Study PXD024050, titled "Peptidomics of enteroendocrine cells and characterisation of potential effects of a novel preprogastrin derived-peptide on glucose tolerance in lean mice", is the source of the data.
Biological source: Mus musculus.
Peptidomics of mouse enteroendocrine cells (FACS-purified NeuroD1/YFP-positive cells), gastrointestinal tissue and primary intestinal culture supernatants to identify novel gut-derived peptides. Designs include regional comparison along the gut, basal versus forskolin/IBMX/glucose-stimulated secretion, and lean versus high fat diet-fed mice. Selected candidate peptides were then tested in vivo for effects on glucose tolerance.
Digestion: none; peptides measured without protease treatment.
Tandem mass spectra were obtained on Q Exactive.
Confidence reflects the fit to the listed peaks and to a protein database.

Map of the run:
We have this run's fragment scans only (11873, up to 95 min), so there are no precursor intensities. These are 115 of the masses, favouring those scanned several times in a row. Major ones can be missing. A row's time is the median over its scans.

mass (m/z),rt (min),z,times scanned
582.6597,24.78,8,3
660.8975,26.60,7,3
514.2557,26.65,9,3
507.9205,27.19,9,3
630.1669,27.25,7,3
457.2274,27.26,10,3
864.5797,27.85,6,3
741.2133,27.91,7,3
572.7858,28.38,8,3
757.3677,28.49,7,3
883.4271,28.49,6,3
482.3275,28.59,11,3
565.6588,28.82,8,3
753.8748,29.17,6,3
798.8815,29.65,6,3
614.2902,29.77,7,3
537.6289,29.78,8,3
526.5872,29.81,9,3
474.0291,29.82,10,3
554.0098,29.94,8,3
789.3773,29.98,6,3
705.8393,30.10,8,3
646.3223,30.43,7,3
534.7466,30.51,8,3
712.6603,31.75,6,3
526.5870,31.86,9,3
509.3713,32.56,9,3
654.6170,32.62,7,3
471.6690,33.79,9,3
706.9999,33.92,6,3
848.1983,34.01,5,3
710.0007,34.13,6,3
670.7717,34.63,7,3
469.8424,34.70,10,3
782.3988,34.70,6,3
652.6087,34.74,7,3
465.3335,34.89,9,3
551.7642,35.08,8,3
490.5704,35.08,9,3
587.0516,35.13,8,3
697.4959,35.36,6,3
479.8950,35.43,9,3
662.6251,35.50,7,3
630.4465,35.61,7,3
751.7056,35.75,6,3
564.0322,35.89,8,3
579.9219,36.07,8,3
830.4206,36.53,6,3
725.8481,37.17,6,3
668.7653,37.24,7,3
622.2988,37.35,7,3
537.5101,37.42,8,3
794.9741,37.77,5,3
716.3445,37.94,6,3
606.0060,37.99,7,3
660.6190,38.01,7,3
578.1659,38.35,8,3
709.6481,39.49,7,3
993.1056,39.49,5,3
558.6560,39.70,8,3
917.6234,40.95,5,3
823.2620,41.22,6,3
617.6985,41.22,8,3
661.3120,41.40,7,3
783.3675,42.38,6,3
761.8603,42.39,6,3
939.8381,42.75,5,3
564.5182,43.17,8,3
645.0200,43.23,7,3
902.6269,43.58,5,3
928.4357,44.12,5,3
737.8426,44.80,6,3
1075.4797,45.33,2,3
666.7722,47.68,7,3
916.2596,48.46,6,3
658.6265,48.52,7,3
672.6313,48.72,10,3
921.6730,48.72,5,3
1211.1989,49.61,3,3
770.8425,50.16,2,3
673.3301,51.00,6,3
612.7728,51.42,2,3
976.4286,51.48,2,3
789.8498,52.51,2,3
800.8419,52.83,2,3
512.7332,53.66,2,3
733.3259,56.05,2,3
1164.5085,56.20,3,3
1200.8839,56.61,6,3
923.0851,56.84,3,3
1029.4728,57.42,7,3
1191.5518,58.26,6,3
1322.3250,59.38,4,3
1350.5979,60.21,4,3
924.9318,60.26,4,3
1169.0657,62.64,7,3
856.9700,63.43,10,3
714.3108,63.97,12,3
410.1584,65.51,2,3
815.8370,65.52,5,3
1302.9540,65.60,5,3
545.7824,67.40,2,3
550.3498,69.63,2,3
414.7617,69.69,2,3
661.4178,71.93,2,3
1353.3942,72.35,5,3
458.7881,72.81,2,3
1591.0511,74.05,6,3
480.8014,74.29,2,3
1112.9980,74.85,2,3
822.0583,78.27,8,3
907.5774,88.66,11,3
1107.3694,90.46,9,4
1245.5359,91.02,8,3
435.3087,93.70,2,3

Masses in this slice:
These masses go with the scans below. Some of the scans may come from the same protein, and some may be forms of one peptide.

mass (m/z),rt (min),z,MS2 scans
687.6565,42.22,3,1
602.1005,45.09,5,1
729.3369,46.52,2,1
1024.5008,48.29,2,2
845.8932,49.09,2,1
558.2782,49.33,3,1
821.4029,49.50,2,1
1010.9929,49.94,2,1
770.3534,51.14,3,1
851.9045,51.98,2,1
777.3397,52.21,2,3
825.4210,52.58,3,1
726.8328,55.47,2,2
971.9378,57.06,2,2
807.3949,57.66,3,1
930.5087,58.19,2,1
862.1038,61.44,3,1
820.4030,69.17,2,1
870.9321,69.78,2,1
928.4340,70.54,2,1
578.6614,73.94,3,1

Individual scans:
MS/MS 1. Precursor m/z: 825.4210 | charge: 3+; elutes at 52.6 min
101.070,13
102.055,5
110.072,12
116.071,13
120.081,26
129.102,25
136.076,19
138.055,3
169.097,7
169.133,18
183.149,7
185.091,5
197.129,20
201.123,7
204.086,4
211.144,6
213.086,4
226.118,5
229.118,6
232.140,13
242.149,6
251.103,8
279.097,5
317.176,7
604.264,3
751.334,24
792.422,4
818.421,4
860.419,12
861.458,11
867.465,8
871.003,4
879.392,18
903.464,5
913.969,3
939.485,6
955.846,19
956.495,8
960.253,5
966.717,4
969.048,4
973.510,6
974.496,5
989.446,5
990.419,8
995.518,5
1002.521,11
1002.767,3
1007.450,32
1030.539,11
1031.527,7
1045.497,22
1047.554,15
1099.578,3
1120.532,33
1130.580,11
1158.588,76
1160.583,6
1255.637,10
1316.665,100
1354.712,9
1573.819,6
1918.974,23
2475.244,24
Fragment ions:
y2+ +GR: 232.140
y5+ +EQD: 604.264
y6+ +F: 751.334
y7+ +Q: 879.392
y8+ +Q: 1007.450
y9+ +I: 1120.532
y11+ +PV: 1316.665
b2+ +LP: 211.144
b7+: 860.419
b8+ +L: 973.510
b9+ +G: 1030.539
b10+ +Q: 1158.588
b11+ +P: 1255.637
b12+ +V: 1354.712
y8-H2O+: 989.446
y8-NH3+: 990.419
b8-NH3+: 956.495
a2+: 183.149
internal-PV-CO: 169.133
internal-PV: 197.129
internal-QP: 226.118
internal-IQ: 242.149
Q immonium: 101.070
E immonium: 102.055
F immonium: 120.081
Y immonium: 136.076
Peptide: LPYRDTNLGQPVIQQFEQDGR
Assignment confidence: firm
Protein: Tissue factor (F3, P20352)

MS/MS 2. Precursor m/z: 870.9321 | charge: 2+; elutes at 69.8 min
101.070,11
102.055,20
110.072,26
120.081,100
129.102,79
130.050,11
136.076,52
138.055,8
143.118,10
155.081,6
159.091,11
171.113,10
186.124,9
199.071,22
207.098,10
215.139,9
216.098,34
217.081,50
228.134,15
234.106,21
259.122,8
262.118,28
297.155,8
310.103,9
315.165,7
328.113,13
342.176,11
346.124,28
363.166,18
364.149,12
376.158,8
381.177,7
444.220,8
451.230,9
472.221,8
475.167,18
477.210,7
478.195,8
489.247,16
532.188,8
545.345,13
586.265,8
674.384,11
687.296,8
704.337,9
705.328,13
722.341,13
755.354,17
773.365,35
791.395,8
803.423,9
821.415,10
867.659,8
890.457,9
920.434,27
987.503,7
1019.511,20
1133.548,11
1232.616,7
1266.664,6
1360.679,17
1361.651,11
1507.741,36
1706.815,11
Fragment ions:
y2+ +NT: 234.106
y3+ +F: 381.177
y7+: 722.341
y8+ +V: 821.415
b1+ +[+42.0106]-S: 130.050
b2+ +S: 217.081
b3+ +E: 346.124
b4+ +E: 475.167
b5+ +G: 532.188
b7+ +KL: 773.365
b8+ +F: 920.434
b9+ +V: 1019.511
b11+ +GG: 1133.548
b13+ +LN: 1360.679
b14+ +F: 1507.741
y2-H2O+: 216.098
y3-H2O+: 363.166
y3-NH3+: 364.149
y4-H2O+: 477.210
y4-NH3+: 478.195
y7-H2O+: 704.337
y7-NH3+: 705.328
b2-H2O+: 199.071
b3-H2O+: 328.113
b7-H2O+: 755.354
a1+: 102.055
internal-GL-CO: 143.118
internal-GL: 171.113
internal-GK: 186.124
internal-LN: 228.134
internal-NF: 262.118
internal-EGK-H2O: 297.155
internal-EGK: 315.165
internal-GGLN: 342.176
internal-NFN: 376.158
internal-LNFN: 489.247
F immonium: 120.081
Peptide: [+42.0106]-SSEEGKLFVGGLNFNT
Assignment confidence: good
Protein: RNA-binding protein 3 (Rbm3, O89086)

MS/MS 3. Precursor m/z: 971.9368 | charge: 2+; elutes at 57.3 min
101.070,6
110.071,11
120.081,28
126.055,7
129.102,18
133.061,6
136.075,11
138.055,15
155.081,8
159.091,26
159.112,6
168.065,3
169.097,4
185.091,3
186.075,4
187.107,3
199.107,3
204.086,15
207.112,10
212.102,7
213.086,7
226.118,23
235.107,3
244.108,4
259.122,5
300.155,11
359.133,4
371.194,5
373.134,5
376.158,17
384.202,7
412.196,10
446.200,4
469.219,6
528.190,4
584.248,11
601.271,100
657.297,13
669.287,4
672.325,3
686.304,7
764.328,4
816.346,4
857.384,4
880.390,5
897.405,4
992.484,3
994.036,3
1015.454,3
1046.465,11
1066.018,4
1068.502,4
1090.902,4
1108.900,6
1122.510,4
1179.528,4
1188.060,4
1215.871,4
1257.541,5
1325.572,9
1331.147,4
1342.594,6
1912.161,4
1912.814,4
Fragment ions:
y1+ +N: 133.061
y3+ +WG: 376.158
y6+ +PGA: 601.271
y7+ +Y: 764.328
y10+ +PQG: 1046.465
y12+ +PN: 1257.541
b3+ +DAL: 300.155
b4+ +A: 371.194
b8+: 686.304
b10+ +PN: 897.405
b12+ +PQ: 1122.510
b13+ +G: 1179.528
b14+ +Y: 1342.594
y3-NH3+: 359.133
y6-NH3+: 584.248
b8-NH3+: 669.287
b10-NH3+: 880.390
b14-NH3+: 1325.572
internal-PG: 155.081
internal-NP: 212.102
internal-PQ: 226.118
internal-WG: 244.108
internal-PGAW: 412.196
internal-PQGY: 446.200
internal-PGAWG: 469.219
internal-PNPQGY: 657.297
Q immonium: 101.070
Y immonium: 136.075
W immonium: 159.091
Peptide: DALAGSGNPNPQGYPGAWGN
Assignment confidence: good
Protein: Galectin-3 (Lgals3, P16110)

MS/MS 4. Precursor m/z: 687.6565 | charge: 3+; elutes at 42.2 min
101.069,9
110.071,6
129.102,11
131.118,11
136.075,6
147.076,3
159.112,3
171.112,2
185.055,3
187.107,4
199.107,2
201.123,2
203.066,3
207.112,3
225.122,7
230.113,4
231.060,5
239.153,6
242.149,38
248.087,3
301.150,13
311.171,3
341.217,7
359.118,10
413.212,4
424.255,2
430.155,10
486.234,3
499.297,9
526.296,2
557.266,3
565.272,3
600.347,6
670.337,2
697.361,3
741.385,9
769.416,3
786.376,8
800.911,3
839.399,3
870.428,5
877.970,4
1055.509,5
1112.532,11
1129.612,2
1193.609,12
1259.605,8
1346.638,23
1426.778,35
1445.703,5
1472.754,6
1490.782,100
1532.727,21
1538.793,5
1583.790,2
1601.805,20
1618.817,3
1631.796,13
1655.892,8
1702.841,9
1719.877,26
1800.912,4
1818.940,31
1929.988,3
Fragment ions:
y3+ +HEK: 413.212
y3++: 207.112
y4+ +L: 526.296
y7+ +GSA: 741.385
y8+ +E: 870.428
y10+ +GQ: 1055.509
y11+ +G: 1112.532
y12+ +F: 1259.605
y13+ +S: 1346.638
y14+ +V: 1445.703
y15+ +S: 1532.727
y16+ +V: 1631.796
y17+ +A: 1702.841
b2+ +DD: 231.060
b3+ +Q: 359.118
b4+ +A: 430.155
y1-H2O+: 129.102
a2+: 203.066
Q immonium: 101.069
H immonium: 110.071
Peptide: DDQAVSVSFGGQEGSALHEK
Assignment confidence: firm
Protein: Alpha-defensin 21 (Defa21, Q8C1P2)

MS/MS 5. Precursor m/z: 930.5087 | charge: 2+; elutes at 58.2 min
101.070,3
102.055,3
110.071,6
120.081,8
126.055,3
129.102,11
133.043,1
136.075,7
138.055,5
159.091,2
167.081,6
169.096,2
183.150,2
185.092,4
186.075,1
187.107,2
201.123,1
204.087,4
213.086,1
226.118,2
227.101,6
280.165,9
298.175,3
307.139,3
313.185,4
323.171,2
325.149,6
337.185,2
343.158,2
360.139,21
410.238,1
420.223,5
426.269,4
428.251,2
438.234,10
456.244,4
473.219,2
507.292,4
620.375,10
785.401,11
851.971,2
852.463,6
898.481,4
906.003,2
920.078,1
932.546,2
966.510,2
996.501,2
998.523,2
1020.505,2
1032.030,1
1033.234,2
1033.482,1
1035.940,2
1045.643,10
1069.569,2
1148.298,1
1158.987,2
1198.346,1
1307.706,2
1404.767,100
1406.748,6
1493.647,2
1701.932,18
Fragment ions:
y3+ +PED: 360.139
y4+ +L: 473.219
y7+ +PSK: 785.401
y8+ +L: 898.481
y13+: 1307.706
y14+ +P: 1404.767
y17+ +PSL: 1701.932
b4+: 343.158
b5+ +L: 456.244
b4-H2O+: 325.149
b5-H2O+: 438.234
a5+: 428.251
internal-PS-H2O: 167.081
internal-AP: 169.096
internal-PS: 185.092
internal-SL: 201.123
internal-PE: 227.101
internal-PSL-H2O: 280.165
internal-PSL: 298.175
internal-PSK: 313.185
internal-PPAA: 337.185
internal-PAAAV: 410.238
internal-LPSK: 426.269
internal-PPAAAV: 507.292
E immonium: 102.055
Peptide: SAPSLPPAAAVLPSKLPED
Assignment confidence: good
Protein: Reticulon-4 (Rtn4, Q99P72)

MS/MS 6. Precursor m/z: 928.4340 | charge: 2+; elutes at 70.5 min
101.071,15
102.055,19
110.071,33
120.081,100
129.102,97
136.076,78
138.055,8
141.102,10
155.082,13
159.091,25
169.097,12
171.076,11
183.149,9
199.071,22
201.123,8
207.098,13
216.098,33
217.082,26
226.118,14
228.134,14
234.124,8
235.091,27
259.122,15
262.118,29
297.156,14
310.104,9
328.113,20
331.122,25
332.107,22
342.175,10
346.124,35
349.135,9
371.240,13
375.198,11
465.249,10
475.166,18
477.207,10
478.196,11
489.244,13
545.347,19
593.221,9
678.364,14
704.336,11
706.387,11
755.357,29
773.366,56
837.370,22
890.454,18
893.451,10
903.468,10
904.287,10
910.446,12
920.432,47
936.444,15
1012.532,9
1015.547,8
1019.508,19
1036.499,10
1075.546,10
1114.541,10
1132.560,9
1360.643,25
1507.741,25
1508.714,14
Against scan 2, the neutral mass is about 115.00 Da heavier. Recurring here: that scan's b2+, b3+, b4+, b7+, b8+, b9+ and b14+.
Fragment ions:
y2+ +TD: 235.091
y3+ +N: 349.135
y8+: 837.370
y9+ +V: 936.444
b2+ +[+42.0106]-SS: 217.082
b3+ +E: 346.124
b4+ +E: 475.166
b7+ +GKL: 773.366
b8+ +F: 920.432
b9+ +V: 1019.508
b14+: 1507.741
y3-H2O+: 331.122
y3-NH3+: 332.107
y4-H2O+: 478.196
y5-NH3+: 593.221
b2-H2O+: 199.071
b3-H2O+: 328.113
b7-H2O+: 755.357
a1+: 102.055
internal-NT: 216.098
internal-LN: 228.134
internal-NF-CO: 234.124
internal-NF: 262.118
internal-GGLN: 342.175
internal-NFNT: 477.207
internal-LNFN: 489.244
F immonium: 120.081
Peptide: [+42.0106]-SSEEGKLFVGGLNFNTD
Assignment confidence: good
Protein: RNA-binding protein 3 (Rbm3, O89086)

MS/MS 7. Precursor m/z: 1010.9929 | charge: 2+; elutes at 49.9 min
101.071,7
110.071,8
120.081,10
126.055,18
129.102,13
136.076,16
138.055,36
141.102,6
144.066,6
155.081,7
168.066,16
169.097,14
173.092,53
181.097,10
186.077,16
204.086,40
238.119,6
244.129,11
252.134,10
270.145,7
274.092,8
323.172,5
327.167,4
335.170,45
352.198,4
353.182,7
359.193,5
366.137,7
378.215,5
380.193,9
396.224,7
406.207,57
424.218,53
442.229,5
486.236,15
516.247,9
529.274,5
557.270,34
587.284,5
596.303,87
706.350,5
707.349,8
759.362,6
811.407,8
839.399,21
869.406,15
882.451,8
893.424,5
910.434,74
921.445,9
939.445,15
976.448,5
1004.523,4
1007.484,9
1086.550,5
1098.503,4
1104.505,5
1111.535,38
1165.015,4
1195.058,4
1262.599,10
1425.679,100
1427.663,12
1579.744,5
Fragment ions:
y2+ +PG: 173.092
y3+ +A: 244.129
y5+ +PT: 442.229
y7+ +PG: 596.303
y8+ +Y: 759.362
y12+: 1111.535
b2+ +AP: 169.097
b4+ +PG: 323.172
b6+ +AY: 557.270
b9+ +PGQ: 839.399
b10+ +A: 910.434
b11+ +P: 1007.484
b14+ +PSA: 1262.599
b15+ +Y: 1425.679
b17+ +PG: 1579.744
y2-H2O+: 155.081
y4-H2O+: 327.167
y5-H2O+: 424.218
b10-NH3+: 893.424
b12-H2O+: 1086.550
a2+: 141.102
a6+: 529.274
a9+: 811.407
internal-PPG: 252.134
internal-PTA: 270.145
internal-APPS: 353.182
internal-PPGAY: 486.236
internal-PPSAY: 516.247
Q immonium: 101.071
Y immonium: 136.076
Peptide: APPGAYPGQAPPSAYPGPTAPG
Assignment confidence: firm
Protein: Galectin-3 (Lgals3, P16110)

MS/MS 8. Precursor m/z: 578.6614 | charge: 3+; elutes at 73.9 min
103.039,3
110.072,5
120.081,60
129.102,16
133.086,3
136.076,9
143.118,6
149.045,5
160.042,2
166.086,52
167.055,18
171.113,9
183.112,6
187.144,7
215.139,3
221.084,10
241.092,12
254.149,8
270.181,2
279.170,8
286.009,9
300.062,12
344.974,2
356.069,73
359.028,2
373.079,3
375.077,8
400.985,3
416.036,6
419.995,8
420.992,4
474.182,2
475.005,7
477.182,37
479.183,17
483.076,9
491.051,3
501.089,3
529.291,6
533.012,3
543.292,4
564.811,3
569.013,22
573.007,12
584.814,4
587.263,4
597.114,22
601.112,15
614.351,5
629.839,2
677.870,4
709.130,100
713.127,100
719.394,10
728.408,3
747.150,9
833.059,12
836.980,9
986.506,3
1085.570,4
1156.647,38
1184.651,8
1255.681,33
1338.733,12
Fragment ions:
y1+ +F: 166.086
y2+ +I: 279.170
b4+: 474.182
b5+ +L: 587.263
b9+: 986.506
b10+ +V: 1085.570
b10++: 543.292
b11+ +V: 1184.651
b12+ +A: 1255.681
b13++ +V: 677.870
b14++ +T: 728.408
b14-H2O++: 719.394
a11+: 1156.647
internal-AVV: 270.181
F immonium: 120.081
Peptide: DDKDLSKIAVVAVTIF
Assignment confidence: firm
Protein: Amphiregulin (Areg, P31955)

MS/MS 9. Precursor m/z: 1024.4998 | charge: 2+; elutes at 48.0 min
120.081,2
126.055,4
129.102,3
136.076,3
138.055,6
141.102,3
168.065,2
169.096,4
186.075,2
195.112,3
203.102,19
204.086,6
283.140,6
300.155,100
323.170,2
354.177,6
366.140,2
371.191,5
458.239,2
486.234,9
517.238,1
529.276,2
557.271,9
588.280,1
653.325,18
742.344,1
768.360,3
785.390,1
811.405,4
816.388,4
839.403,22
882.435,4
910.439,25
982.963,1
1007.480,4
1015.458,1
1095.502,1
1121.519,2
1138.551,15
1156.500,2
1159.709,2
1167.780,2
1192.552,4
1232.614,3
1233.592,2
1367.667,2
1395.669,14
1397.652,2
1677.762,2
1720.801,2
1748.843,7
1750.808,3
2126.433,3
Fragment ions:
y2+ +PS: 203.102
y3+ +P: 300.155
y4+ +A: 371.191
y7+ +PGQ: 653.325
y8+ +Y: 816.388
y12+: 1138.551
b2+ +AP: 169.096
b4+ +PG: 323.170
b6+ +AY: 557.271
b9+ +PGQ: 839.403
b10+ +A: 910.439
b14+: 1232.614
b15+ +Y: 1395.669
b19+: 1748.843
y12-NH3+: 1121.519
y13-NH3+: 1192.552
a2+: 141.102
a6+: 529.276
a9+: 811.405
a15+: 1367.667
internal-PP: 195.112
internal-PGQ: 283.140
internal-PGQA: 354.177
internal-PPGAY: 486.234
Y immonium: 136.076
Peptide: APPGAYPGQAPPGAYPGQAPPS
Assignment confidence: firm
Protein: Galectin-3 (Lgals3, P16110)

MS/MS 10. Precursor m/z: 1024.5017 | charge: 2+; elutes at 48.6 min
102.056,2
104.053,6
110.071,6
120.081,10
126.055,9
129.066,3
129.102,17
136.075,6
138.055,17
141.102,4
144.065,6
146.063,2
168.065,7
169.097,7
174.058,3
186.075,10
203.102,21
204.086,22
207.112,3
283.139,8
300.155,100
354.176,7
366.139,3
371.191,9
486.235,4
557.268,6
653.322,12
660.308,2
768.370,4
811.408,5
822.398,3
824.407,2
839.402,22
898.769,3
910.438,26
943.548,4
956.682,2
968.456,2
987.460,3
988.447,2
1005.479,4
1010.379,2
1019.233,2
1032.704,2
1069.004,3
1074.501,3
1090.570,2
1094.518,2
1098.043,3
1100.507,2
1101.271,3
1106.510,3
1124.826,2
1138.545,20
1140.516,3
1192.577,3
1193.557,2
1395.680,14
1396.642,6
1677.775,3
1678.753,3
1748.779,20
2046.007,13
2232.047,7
Same precursor as scan 9. Shared peaks include that scan's b6+, b9+, b10+, y2+, y3+, y4+, y7+ and y12+.
Fragment ions:
y2+ +PS: 203.102
y3+ +P: 300.155
y4+ +A: 371.191
y7+ +PGQ: 653.322
y12+: 1138.545
b2+ +AP: 169.097
b6+: 557.268
b9+ +PGQ: 839.402
b10+ +A: 910.438
a2+: 141.102
a9+: 811.408
internal-GA: 129.066
internal-PGQ: 283.139
internal-PGQA: 354.176
internal-PPGAY: 486.235
Y immonium: 136.075
Peptide: APPGAYPGQAPPGAYPGQAPPS
Assignment confidence: good
Protein: Galectin-3 (Lgals3, P16110)

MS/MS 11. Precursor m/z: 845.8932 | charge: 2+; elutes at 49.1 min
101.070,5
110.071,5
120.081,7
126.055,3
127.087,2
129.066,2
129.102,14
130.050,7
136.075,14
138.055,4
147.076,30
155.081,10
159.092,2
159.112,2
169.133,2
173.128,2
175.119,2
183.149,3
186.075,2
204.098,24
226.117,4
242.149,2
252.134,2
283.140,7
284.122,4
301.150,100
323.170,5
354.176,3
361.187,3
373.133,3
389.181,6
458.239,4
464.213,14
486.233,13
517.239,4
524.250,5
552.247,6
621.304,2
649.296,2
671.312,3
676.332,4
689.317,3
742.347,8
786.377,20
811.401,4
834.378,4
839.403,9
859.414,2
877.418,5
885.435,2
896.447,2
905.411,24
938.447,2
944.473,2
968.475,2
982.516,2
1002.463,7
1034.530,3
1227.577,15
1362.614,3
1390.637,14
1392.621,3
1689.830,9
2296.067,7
Fragment ions:
y1+ +Q: 147.076
y2+ +G: 204.098
y3+ +P: 301.150
y4+ +Y: 464.213
y7+ +PGA: 689.317
y8+ +P: 786.377
b4+: 389.181
b5+ +Y: 552.247
b6+ +P: 649.296
b8+ +GQ: 834.378
b9+ +A: 905.411
b10+ +P: 1002.463
b13+ +PGA: 1227.577
b14+ +Y: 1390.637
y1-H2O+: 129.066
y1-NH3+: 130.050
y3-H2O+: 283.140
y3-NH3+: 284.122
a4+: 361.187
a5+: 524.250
a6+: 621.304
a9+: 877.418
internal-PG-CO: 127.087
internal-PG: 155.081
internal-PGA: 226.117
internal-PPG: 252.134
internal-APPG: 323.170
internal-PGQA: 354.176
internal-PGAYP: 486.233
Q immonium: 101.070
Y immonium: 136.075
Peptide: YPGAYPGQAPPGAYPGQ
Assignment confidence: firm
Protein: Galectin-3 (Lgals3, P16110)

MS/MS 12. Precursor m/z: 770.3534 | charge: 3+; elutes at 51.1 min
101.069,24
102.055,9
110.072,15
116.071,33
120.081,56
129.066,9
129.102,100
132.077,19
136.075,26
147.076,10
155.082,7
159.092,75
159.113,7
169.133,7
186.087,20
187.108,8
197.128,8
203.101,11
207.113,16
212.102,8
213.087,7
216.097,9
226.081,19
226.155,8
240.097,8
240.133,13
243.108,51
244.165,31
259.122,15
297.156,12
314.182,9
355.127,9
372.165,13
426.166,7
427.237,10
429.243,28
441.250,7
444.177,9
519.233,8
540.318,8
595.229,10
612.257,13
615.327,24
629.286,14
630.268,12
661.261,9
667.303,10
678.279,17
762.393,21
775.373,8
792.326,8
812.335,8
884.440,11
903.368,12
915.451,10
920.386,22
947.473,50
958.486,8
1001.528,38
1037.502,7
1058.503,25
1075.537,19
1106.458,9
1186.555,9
Fragment ions:
y1+ +P: 116.071
y2+ +K: 244.165
y4+ +GQ: 429.243
y5+ +W: 615.327
y6+ +F: 762.393
y8+ +GQ: 947.473
y9+ +Q: 1075.537
b2+ +NQ: 243.108
b6+: 678.279
b7+ +N: 792.326
b8+ +Q: 920.386
b9+ +W: 1106.458
y2-H2O+: 226.155
y9-NH3+: 1058.503
y10-NH3+: 1186.555
b2-NH3+: 226.081
b6-NH3+: 661.261
internal-QG: 186.087
internal-QS: 216.097
internal-GQK: 314.182
internal-WGQ: 372.165
internal-GQFW: 519.233
F immonium: 120.081
Y immonium: 136.075
W immonium: 159.092
Peptide: NQSQGYNQWQQGQFWGQKP
Assignment confidence: firm
Protein: Heterogeneous nuclear ribonucleoprotein U (Hnrnpu, Q8VEK3)

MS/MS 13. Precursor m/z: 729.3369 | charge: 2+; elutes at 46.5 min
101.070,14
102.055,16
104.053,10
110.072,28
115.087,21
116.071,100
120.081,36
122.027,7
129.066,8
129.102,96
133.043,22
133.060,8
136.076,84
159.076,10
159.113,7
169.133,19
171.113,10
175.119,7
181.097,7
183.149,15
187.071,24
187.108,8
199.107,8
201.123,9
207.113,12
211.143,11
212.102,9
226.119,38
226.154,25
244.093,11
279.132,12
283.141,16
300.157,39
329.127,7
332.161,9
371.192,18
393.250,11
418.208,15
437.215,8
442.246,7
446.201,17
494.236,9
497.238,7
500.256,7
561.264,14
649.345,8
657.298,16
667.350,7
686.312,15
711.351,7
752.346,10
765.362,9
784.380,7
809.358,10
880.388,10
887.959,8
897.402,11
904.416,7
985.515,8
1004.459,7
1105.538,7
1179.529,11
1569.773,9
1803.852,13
Against scan 3, the neutral mass is about 485.20 Da lighter. Shared peaks include scan 3's b3+, b4+, b8+, b10+ and b13+. Shifted by that mass: that scan's y6+ to 116.071 (y1+ here), y7+ to 279.132 (y2+ here), y10+ to 561.264 (y5+ here).
Fragment ions:
y1+ +P: 116.071
y2+ +Y: 279.132
y5+ +PQG: 561.264
b2+ +DA: 187.071
b3+ +L: 300.157
b4+ +A: 371.192
b8+: 686.312
b10+ +PN: 897.402
b13+ +PQG: 1179.529
y4-H2O+: 446.201
b6-H2O+: 497.238
b9-H2O+: 765.362
b10-NH3+: 880.388
a2+: 159.076
internal-PQG: 283.141
internal-PNPQ: 437.215
internal-PNPQG: 494.236
internal-PNPQGY: 657.298
Q immonium: 101.070
Y immonium: 136.076
Peptide: DALAGSGNPNPQGYP
Assignment confidence: firm
Protein: Galectin-3 (Lgals3, P16110)

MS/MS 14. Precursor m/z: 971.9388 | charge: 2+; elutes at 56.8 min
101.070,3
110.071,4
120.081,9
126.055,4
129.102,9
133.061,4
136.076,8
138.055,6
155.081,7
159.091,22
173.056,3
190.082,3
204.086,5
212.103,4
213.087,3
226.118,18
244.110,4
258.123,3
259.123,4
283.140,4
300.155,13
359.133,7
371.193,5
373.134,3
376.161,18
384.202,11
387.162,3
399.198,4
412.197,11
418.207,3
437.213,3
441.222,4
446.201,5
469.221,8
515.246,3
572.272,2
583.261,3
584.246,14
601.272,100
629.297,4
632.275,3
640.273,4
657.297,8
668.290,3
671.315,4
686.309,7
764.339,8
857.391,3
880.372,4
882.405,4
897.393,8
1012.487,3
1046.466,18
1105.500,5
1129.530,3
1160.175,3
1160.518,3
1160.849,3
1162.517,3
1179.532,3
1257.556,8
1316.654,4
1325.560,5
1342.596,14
The same precursor as scan 3. The peaks in common include scan 3's b13+, b14+, y1+, y3+, y6+, y7+, y10+ and y12+.
Fragment ions:
y1+ +N: 133.061
y2+ +G: 190.082
y3+ +W: 376.161
y6+ +PGA: 601.272
y7+ +Y: 764.339
y10+ +PQG: 1046.466
y11+ +N: 1160.518
y12+ +P: 1257.556
b3+ +DAL: 300.155
b4+ +A: 371.193
b6+ +GS: 515.246
b7+ +G: 572.272
b8+ +N: 686.309
b13+: 1179.532
b14+ +Y: 1342.596
y2-NH3+: 173.056
y3-NH3+: 359.133
y6-NH3+: 584.246
b10-NH3+: 880.372
b12-NH3+: 1105.500
b13-NH3+: 1162.517
b14-NH3+: 1325.560
internal-PG: 155.081
internal-NP: 212.103
internal-PQ: 226.118
internal-WG: 244.110
internal-AW: 258.123
internal-PQG: 283.140
internal-PGAW: 412.197
internal-PNPQ: 437.213
internal-PQGY: 446.201
internal-PGAWG: 469.221
internal-PNPQGY: 657.297
Q immonium: 101.070
Y immonium: 136.076
W immonium: 159.091
Peptide: DALAGSGNPNPQGYPGAWGN
Assignment confidence: firm
Protein: Galectin-3 (Lgals3, P16110)

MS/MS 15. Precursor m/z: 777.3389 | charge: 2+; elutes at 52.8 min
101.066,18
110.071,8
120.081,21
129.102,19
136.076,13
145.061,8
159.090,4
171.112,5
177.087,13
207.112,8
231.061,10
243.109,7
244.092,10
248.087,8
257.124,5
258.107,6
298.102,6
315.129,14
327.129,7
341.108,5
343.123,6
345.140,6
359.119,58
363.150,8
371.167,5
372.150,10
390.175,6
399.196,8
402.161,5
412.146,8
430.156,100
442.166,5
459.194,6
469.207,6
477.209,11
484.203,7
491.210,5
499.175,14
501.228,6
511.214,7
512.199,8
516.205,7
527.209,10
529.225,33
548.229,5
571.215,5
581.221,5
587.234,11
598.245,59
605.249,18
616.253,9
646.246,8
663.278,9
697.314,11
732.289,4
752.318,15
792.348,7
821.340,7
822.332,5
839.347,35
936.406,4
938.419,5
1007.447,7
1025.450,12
Relative to scan 4, the neutral mass is about 507.28 Da lighter. Recurring here: scan 4's b2+, b3+ and b4+. Shifted by that mass: scan 4's y8+ to 363.150 (y4+ here), y10+ to 548.229 (y6+ here), y11+ to 605.249 (y7+ here), y12+ to 752.318 (y8+ here), y13+ to 839.347 (y9+ here).
Fragment ions:
y2+ +SA: 177.087
y4+ +EG: 363.150
y5+ +Q: 491.210
y6+ +G: 548.229
y7+ +G: 605.249
y8+ +F: 752.318
y9+ +S: 839.347
y10+ +V: 938.419
y11+ +S: 1025.450
b2+ +DD: 231.061
b3+ +Q: 359.119
b4+ +A: 430.156
b5+ +V: 529.225
b6+ +S: 616.253
y4-H2O+: 345.140
y7-H2O+: 587.234
y9-H2O+: 821.340
y9-NH3+: 822.332
y11-H2O+: 1007.447
b3-H2O+: 341.108
b4-H2O+: 412.146
b5-H2O+: 511.214
b5-NH3+: 512.199
b6-H2O+: 598.245
b7-H2O+: 697.314
a4+: 402.161
a5+: 501.228
internal-GS: 145.061
internal-AV: 171.112
internal-GGQ: 243.109
internal-DQ: 244.092
internal-QE: 258.107
internal-DQA: 315.129
internal-GGQE: 372.150
internal-FGGQ: 390.175
F immonium: 120.081
Peptide: DDQAVSVSFGGQEGSA
Assignment confidence: firm
Protein: Alpha-defensin 21 (Defa21, Q8C1P2)

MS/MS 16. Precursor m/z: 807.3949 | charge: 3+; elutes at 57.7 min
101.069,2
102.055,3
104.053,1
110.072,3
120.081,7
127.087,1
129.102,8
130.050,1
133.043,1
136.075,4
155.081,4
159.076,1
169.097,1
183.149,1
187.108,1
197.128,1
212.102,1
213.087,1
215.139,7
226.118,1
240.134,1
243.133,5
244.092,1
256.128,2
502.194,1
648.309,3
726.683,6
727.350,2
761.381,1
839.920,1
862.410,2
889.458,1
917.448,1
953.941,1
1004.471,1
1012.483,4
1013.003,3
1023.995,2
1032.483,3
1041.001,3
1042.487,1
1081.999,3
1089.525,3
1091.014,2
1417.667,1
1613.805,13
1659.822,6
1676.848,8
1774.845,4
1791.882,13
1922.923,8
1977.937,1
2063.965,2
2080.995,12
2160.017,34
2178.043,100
Fragment ions:
y5+: 648.309
y7+ +QI: 889.458
y15+: 1676.848
y16+ +D: 1791.882
y17+ +M: 1922.923
y18++ +T: 1012.483
y19+ +G: 2080.995
y19++: 1041.001
y20+ +P: 2178.043
y20++: 1089.525
y20+++: 726.683
b2+ +LE: 243.133
y15-NH3+: 1659.822
y16-NH3+: 1774.845
y19-NH3+: 2063.965
y19-NH3++: 1032.483
y20-H2O+: 2160.017
a2+: 215.139
internal-PG-CO: 127.087
internal-PG: 155.081
internal-GT: 159.076
internal-SV-H2O: 169.097
internal-SV: 187.108
internal-PD: 213.087
internal-PGT: 256.128
internal-PGTMD: 502.194
E immonium: 102.055
M immonium: 104.053
F immonium: 120.081
Peptide: LEPGTMDSVRSGPFGQIFRPDN
Assignment confidence: tentative
Other contenders: LEPGTMDSVRSGPFGQLFRPDN (tentative)
These differ only by I and L, which have the same mass.
Protein: Tubulin beta-4B chain (Tubb4b, P68372) (or a close relative)

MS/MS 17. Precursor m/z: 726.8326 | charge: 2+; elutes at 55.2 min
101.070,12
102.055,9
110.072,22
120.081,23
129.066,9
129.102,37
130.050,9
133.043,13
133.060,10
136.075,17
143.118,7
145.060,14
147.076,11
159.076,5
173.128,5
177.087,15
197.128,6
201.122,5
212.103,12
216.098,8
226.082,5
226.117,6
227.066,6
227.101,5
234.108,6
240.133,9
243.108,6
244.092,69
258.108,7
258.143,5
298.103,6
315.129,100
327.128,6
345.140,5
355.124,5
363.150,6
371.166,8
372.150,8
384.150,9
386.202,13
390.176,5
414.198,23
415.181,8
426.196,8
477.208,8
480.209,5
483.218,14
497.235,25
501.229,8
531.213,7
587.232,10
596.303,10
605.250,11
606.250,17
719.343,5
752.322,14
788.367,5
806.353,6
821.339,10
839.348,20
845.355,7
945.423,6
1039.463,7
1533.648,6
Fragment ions:
y2+ +SA: 177.087
y3+ +G: 234.108
y4+ +E: 363.150
y7+ +GGQ: 605.250
y8+ +F: 752.322
y9+ +S: 839.348
y11+ +SI: 1039.463
b2+ +DQ: 244.092
b3+ +A: 315.129
b4+ +V: 414.198
b5+ +S: 501.229
y2-H2O+: 159.076
y4-H2O+: 345.140
y9-H2O+: 821.339
b2-H2O+: 226.082
b2-NH3+: 227.066
b3-NH3+: 298.103
b5-H2O+: 483.218
b6-H2O+: 596.303
b10-NH3+: 945.423
a2+: 216.098
a4+: 386.202
internal-GS: 145.060
internal-SI-CO: 173.128
internal-SI: 201.122
internal-AVS-H2O: 240.133
internal-GGQ: 243.108
internal-QE: 258.108
internal-AVS: 258.143
internal-GGQE: 372.150
internal-FGGQ: 390.176
Q immonium: 101.070
E immonium: 102.055
F immonium: 120.081
Peptide: DQAVSISFGGQEGSA
Assignment confidence: firm
Protein: Defensin alpha 4 (Defa4, P28311) (or a close relative)

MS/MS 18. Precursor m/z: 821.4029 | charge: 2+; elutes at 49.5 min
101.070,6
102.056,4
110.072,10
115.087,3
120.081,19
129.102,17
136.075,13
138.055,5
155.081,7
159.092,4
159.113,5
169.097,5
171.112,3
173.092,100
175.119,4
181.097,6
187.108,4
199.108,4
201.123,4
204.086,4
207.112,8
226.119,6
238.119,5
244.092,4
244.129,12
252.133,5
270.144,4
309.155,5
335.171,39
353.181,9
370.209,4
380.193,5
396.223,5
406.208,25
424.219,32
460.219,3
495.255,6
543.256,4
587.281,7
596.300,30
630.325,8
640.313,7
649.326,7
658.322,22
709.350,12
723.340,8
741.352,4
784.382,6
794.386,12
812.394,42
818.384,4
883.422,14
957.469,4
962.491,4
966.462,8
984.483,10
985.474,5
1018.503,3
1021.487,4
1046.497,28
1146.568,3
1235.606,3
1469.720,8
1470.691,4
Fragment ions:
y2+ +PG: 173.092
y3+ +A: 244.129
y7+: 596.300
y11+: 984.483
b6+: 587.281
b7+ +A: 658.322
b9+ +PG: 812.394
b10+ +A: 883.422
b11+ +Y: 1046.497
b16+: 1469.720
y2-H2O+: 155.081
y3-H2O+: 226.119
y5-H2O+: 424.219
y8-H2O+: 741.352
y11-H2O+: 966.462
y14-H2O+: 1235.606
b7-H2O+: 640.313
b9-H2O+: 794.386
a2+: 207.112
a7+: 630.325
a11+: 1018.503
internal-AP: 169.097
internal-PT-CO: 171.112
internal-PT-H2O: 181.097
internal-PT: 199.108
internal-PGP: 252.133
internal-PTA: 270.144
internal-PGPT: 353.181
internal-PTAPGA: 495.255
internal-PGAYPG: 543.256
Y immonium: 136.075
Peptide: AYPGPTAPGAYPGPTAPG
Assignment confidence: good
Protein: Galectin-3 (Lgals3, P16110)

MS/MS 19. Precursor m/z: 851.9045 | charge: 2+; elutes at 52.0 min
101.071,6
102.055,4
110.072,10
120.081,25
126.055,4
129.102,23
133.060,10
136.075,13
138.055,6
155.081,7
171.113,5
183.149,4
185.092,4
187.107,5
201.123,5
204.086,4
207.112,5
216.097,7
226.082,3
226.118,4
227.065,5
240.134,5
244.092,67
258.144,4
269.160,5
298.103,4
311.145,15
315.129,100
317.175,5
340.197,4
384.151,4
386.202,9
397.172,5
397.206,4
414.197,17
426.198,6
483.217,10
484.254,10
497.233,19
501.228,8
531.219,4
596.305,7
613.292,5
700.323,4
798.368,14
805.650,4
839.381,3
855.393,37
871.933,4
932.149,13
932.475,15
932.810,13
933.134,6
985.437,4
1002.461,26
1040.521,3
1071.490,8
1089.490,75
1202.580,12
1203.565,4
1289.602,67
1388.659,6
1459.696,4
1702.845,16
Relative to scan 17, the neutral mass is about 250.14 Da heavier. Recurring here: scan 17's b2+, b3+, b4+ and b5+. Moved by the same mass: that scan's y3+ to 484.254 (y5+ here), y4+ to 613.292 (y6+ here), y7+ to 855.393 (y9+ here), y8+ to 1002.461 (y10+ here), y9+ to 1089.490 (y11+ here).
Fragment ions:
y2+ +LH: 269.160
y3+ +A: 340.197
y5+ +GS: 484.254
y6+ +E: 613.292
y8+ +GQ: 798.368
y9+ +G: 855.393
y10+ +F: 1002.461
y11+ +S: 1089.490
y12+ +I: 1202.580
y13+ +S: 1289.602
b2+ +DQ: 244.092
b3+ +A: 315.129
b4+ +V: 414.197
b5+ +S: 501.228
y10-NH3+: 985.437
y11-H2O+: 1071.490
b2-H2O+: 226.082
b2-NH3+: 227.065
b3-NH3+: 298.103
b4-NH3+: 397.172
b5-H2O+: 483.217
b6-H2O+: 596.305
a2+: 216.097
a4+: 386.202
internal-AV: 171.113
internal-VS: 187.107
internal-SI: 201.123
internal-AVS-H2O: 240.134
internal-AVS: 258.144
Q immonium: 101.071
E immonium: 102.055
H immonium: 110.072
F immonium: 120.081
Peptide: DQAVSISFGGQEGSALH
Assignment confidence: firm
Protein: Defensin alpha 4 (Defa4, P28311) (or a close relative)

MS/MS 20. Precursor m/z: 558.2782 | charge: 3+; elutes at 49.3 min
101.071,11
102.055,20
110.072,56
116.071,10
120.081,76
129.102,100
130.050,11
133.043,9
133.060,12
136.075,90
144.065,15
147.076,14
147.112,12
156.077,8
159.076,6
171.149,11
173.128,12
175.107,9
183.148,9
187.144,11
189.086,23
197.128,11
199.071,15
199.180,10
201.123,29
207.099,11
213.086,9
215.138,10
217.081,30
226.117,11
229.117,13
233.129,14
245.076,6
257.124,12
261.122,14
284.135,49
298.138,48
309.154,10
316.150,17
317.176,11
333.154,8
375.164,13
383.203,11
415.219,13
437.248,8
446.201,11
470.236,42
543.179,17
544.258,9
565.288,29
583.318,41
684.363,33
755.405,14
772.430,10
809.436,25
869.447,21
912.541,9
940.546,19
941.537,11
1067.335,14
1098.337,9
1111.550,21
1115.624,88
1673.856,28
Fragment ions:
y1+ +Q: 147.076
y2+ +H: 284.135
y3+ +V: 383.203
y4+ +S: 470.236
y5+ +L: 583.318
y6+ +T: 684.363
y7+ +A: 755.405
y8+ +N: 869.447
y10++ +PY: 565.288
b2+ +DT: 217.081
b3+ +V: 316.150
b4+ +V: 415.219
b5+ +E: 544.258
y1-NH3+: 130.050
y10-H2O+: 1111.550
b2-H2O+: 199.071
b3-H2O+: 298.138
a2+: 189.086
internal-TV-CO: 173.128
internal-TL-CO: 187.144
internal-TL-H2O: 197.128
internal-TV: 201.123
internal-TL: 215.138
internal-VE: 229.117
internal-PY-CO: 233.129
internal-PY: 261.122
internal-PYN: 375.164
internal-LSVH: 437.248
internal-PYNA: 446.201
Q immonium: 101.071
E immonium: 102.055
H immonium: 110.072
Y immonium: 136.075
Peptide: DTVVEPYNATLSVHQ
Assignment confidence: firm
Protein: Tubulin beta-4B chain (Tubb4b, P68372) (or a close relative)

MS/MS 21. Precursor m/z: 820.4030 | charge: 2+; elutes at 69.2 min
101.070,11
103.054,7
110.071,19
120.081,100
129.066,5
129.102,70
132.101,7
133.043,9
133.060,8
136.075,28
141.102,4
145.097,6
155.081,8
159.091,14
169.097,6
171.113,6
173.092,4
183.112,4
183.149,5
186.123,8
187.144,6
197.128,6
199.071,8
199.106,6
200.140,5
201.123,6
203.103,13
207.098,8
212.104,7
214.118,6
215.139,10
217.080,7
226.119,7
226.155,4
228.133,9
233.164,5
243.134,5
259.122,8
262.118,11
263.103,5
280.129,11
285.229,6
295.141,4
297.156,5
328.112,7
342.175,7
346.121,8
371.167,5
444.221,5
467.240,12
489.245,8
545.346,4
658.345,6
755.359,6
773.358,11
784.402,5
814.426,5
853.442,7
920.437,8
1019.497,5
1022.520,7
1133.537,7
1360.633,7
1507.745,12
Against scan 2, this peptide measures about 101.06 Da lighter. Recurring here: scan 2's b2+, b3+, b7+, b8+, b9+, b11+ and b14+.
Fragment ions:
y1+ +N: 133.060
y2+ +F: 280.129
b2+ +[+42.0106]-SS: 217.080
b3+ +E: 346.121
b7+: 773.358
b8+ +F: 920.437
b9+ +V: 1019.497
b11+ +GG: 1133.537
b14+ +LNF: 1507.745
y2-H2O+: 262.118
y2-NH3+: 263.103
y4-H2O+: 489.245
b2-H2O+: 199.071
b3-H2O+: 328.112
b7-H2O+: 755.359
internal-VGG: 214.118
internal-GGL: 228.133
internal-GGLN: 342.175
F immonium: 120.081
Peptide: [+42.0106]-SSEEGKLFVGGLNFN
Assignment confidence: firm
Protein: RNA-binding protein 3 (Rbm3, O89086)

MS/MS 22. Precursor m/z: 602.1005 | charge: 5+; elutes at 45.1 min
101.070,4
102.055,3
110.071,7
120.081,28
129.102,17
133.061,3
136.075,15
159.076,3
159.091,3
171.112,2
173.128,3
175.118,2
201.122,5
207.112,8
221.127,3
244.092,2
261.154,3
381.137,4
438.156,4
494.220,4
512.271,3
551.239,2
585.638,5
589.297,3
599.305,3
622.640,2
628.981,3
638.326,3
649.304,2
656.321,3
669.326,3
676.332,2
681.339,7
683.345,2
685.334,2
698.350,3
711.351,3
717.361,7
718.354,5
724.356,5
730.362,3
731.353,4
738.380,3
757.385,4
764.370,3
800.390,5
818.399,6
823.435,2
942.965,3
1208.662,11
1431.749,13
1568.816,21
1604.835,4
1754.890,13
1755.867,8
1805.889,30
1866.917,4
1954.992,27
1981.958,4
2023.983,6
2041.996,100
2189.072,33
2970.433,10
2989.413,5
Fragment ions:
y11+: 1431.749
y12+ +H: 1568.816
y13+ +W: 1754.890
y13+++: 585.638
y15+ +AE: 1954.992
y16+ +S: 2041.996
y16+++: 681.339
y17+ +F: 2189.072
y17+++: 730.362
b5+: 589.297
b6+ +Q: 717.361
b7+ +T: 818.399
y14-NH3+: 1866.917
y16-H2O+: 2023.983
b7-H2O+: 800.390
a2+: 171.112
internal-SA: 159.076
internal-DQ: 244.092
Q immonium: 101.070
E immonium: 102.055
H immonium: 110.071
F immonium: 120.081
Y immonium: 136.075
W immonium: 159.091
Peptide: TPKFDQTFSAEWHQWKSTHRRLYG
Assignment confidence: good
Protein: Procathepsin L (Ctsl, P06797)

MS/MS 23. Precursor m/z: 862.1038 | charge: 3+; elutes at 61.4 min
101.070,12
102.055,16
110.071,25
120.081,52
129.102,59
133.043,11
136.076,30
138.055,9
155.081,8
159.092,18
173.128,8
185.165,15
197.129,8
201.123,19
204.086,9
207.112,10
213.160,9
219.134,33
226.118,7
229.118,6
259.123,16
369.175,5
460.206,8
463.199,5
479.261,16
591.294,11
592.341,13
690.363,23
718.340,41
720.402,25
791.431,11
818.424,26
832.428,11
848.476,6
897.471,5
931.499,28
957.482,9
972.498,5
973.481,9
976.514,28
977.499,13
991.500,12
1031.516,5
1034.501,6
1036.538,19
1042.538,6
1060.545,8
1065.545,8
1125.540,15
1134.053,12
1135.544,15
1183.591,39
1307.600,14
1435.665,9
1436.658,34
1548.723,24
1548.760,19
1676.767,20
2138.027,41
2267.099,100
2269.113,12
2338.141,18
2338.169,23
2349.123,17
Fragment ions:
y2+ +IS: 219.134
y9+: 1036.538
b4+: 479.261
b5+ +I: 592.341
b6+ +Q: 720.402
b7+ +A: 791.431
b8+ +G: 848.476
b9+ +Q: 976.514
b12+ +C[+57.0215]GN: 1307.600
b13+ +Q: 1435.665
b13++: 718.340
b14+ +I: 1548.760
b19+: 2138.027
b20+ +E: 2267.099
b20++: 1134.053
b21++ +V: 1183.591
y2-H2O+: 201.123
b19-H2O++: 1060.545
b20-NH3++: 1125.540
b21-NH3+: 2349.123
a1+: 102.055
internal-IV-CO: 185.165
internal-IV: 213.160
internal-EV: 229.118
internal-FWE: 463.199
internal-KFWE: 591.294
Q immonium: 101.070
H immonium: 110.071
F immonium: 120.081
C(cam) immonium: 133.043
W immonium: 159.092
Peptide: EIVHIQAGQC[+57.0215]GNQIGAKFWEVIS
Assignment confidence: tentative
Other contenders: EIVHLQAGQC[+57.0215]GNQIGAKFWEVIS (tentative)
These differ only by I and L, which have the same mass.
Protein: Tubulin beta-4B chain (Tubb4b, P68372) (or a close relative)

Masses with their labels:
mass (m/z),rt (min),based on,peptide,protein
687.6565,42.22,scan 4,DDQAVSVSFGGQEGSALHEK,Defa21
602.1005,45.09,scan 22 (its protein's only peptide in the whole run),TPKFDQTFSAEWHQWKSTHRRLYG,Ctsl (rests on one peptide)
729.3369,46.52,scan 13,DALAGSGNPNPQGYP,Lgals3
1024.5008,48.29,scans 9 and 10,APPGAYPGQAPPGAYPGQAPPS,Lgals3
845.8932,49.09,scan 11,YPGAYPGQAPPGAYPGQ,Lgals3
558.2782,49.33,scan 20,DTVVEPYNATLSVHQ,Tubb4b (or a close relative)
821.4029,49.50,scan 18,AYPGPTAPGAYPGPTAPG,Lgals3
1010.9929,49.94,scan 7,APPGAYPGQAPPSAYPGPTAPG,Lgals3
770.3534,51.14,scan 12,NQSQGYNQWQQGQFWGQKP,Hnrnpu
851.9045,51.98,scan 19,DQAVSISFGGQEGSALH,Defa4 (or a close relative)
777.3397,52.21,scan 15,DDQAVSVSFGGQEGSA,Defa21
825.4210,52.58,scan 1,LPYRDTNLGQPVIQQFEQDGR,F3
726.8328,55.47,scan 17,DQAVSISFGGQEGSA,Defa4 (or a close relative)
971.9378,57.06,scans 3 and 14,DALAGSGNPNPQGYPGAWGN,Lgals3
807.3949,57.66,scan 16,LEPGTMDSVRSGPFGQIFRPDN (I or L uncertain),Tubb4b (or a close relative)
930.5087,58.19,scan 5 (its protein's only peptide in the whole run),SAPSLPPAAAVLPSKLPED,Rtn4 (rests on one peptide)
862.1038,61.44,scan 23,EIVHIQAGQC[+57.0215]GNQIGAKFWEVIS (I or L uncertain),Tubb4b (or a close relative)
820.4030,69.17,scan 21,[+42.0106]-SSEEGKLFVGGLNFN,Rbm3
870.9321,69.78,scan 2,[+42.0106]-SSEEGKLFVGGLNFNT,Rbm3
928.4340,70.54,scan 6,[+42.0106]-SSEEGKLFVGGLNFNTD,Rbm3
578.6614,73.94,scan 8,DDKDLSKIAVVAVTIF,Areg

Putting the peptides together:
- Scans 2, 6 and 21: 3 peptides of RNA-binding protein 3 (Rbm3, O89086). These scans cover residues 2-18 of its 153 residues.
- Scans 3, 7, 9, 10, 11, 13, 14 and 18: 6 peptides of Galectin-3 (Lgals3, P16110). These scans cover residues 9-28 and 40-87 of its 264 residues.
- Scans 4 and 15: 2 peptides of Alpha-defensin 21 (Defa21, Q8C1P2). These scans cover residues 38-57 of its 93 residues.
- Scans 16, 20 and 23: 3 peptides of Tubulin beta-4B chain (Tubb4b, P68372). These scans cover residues 3-25, 68-89 and 177-191 of its 445 residues. Each could also come from a close relative.
- Scans 17 and 19: 2 peptides of Defensin alpha 4 (Defa4, P28311). These scans cover residues 39-55 of its 92 residues. Each could also come from a close relative.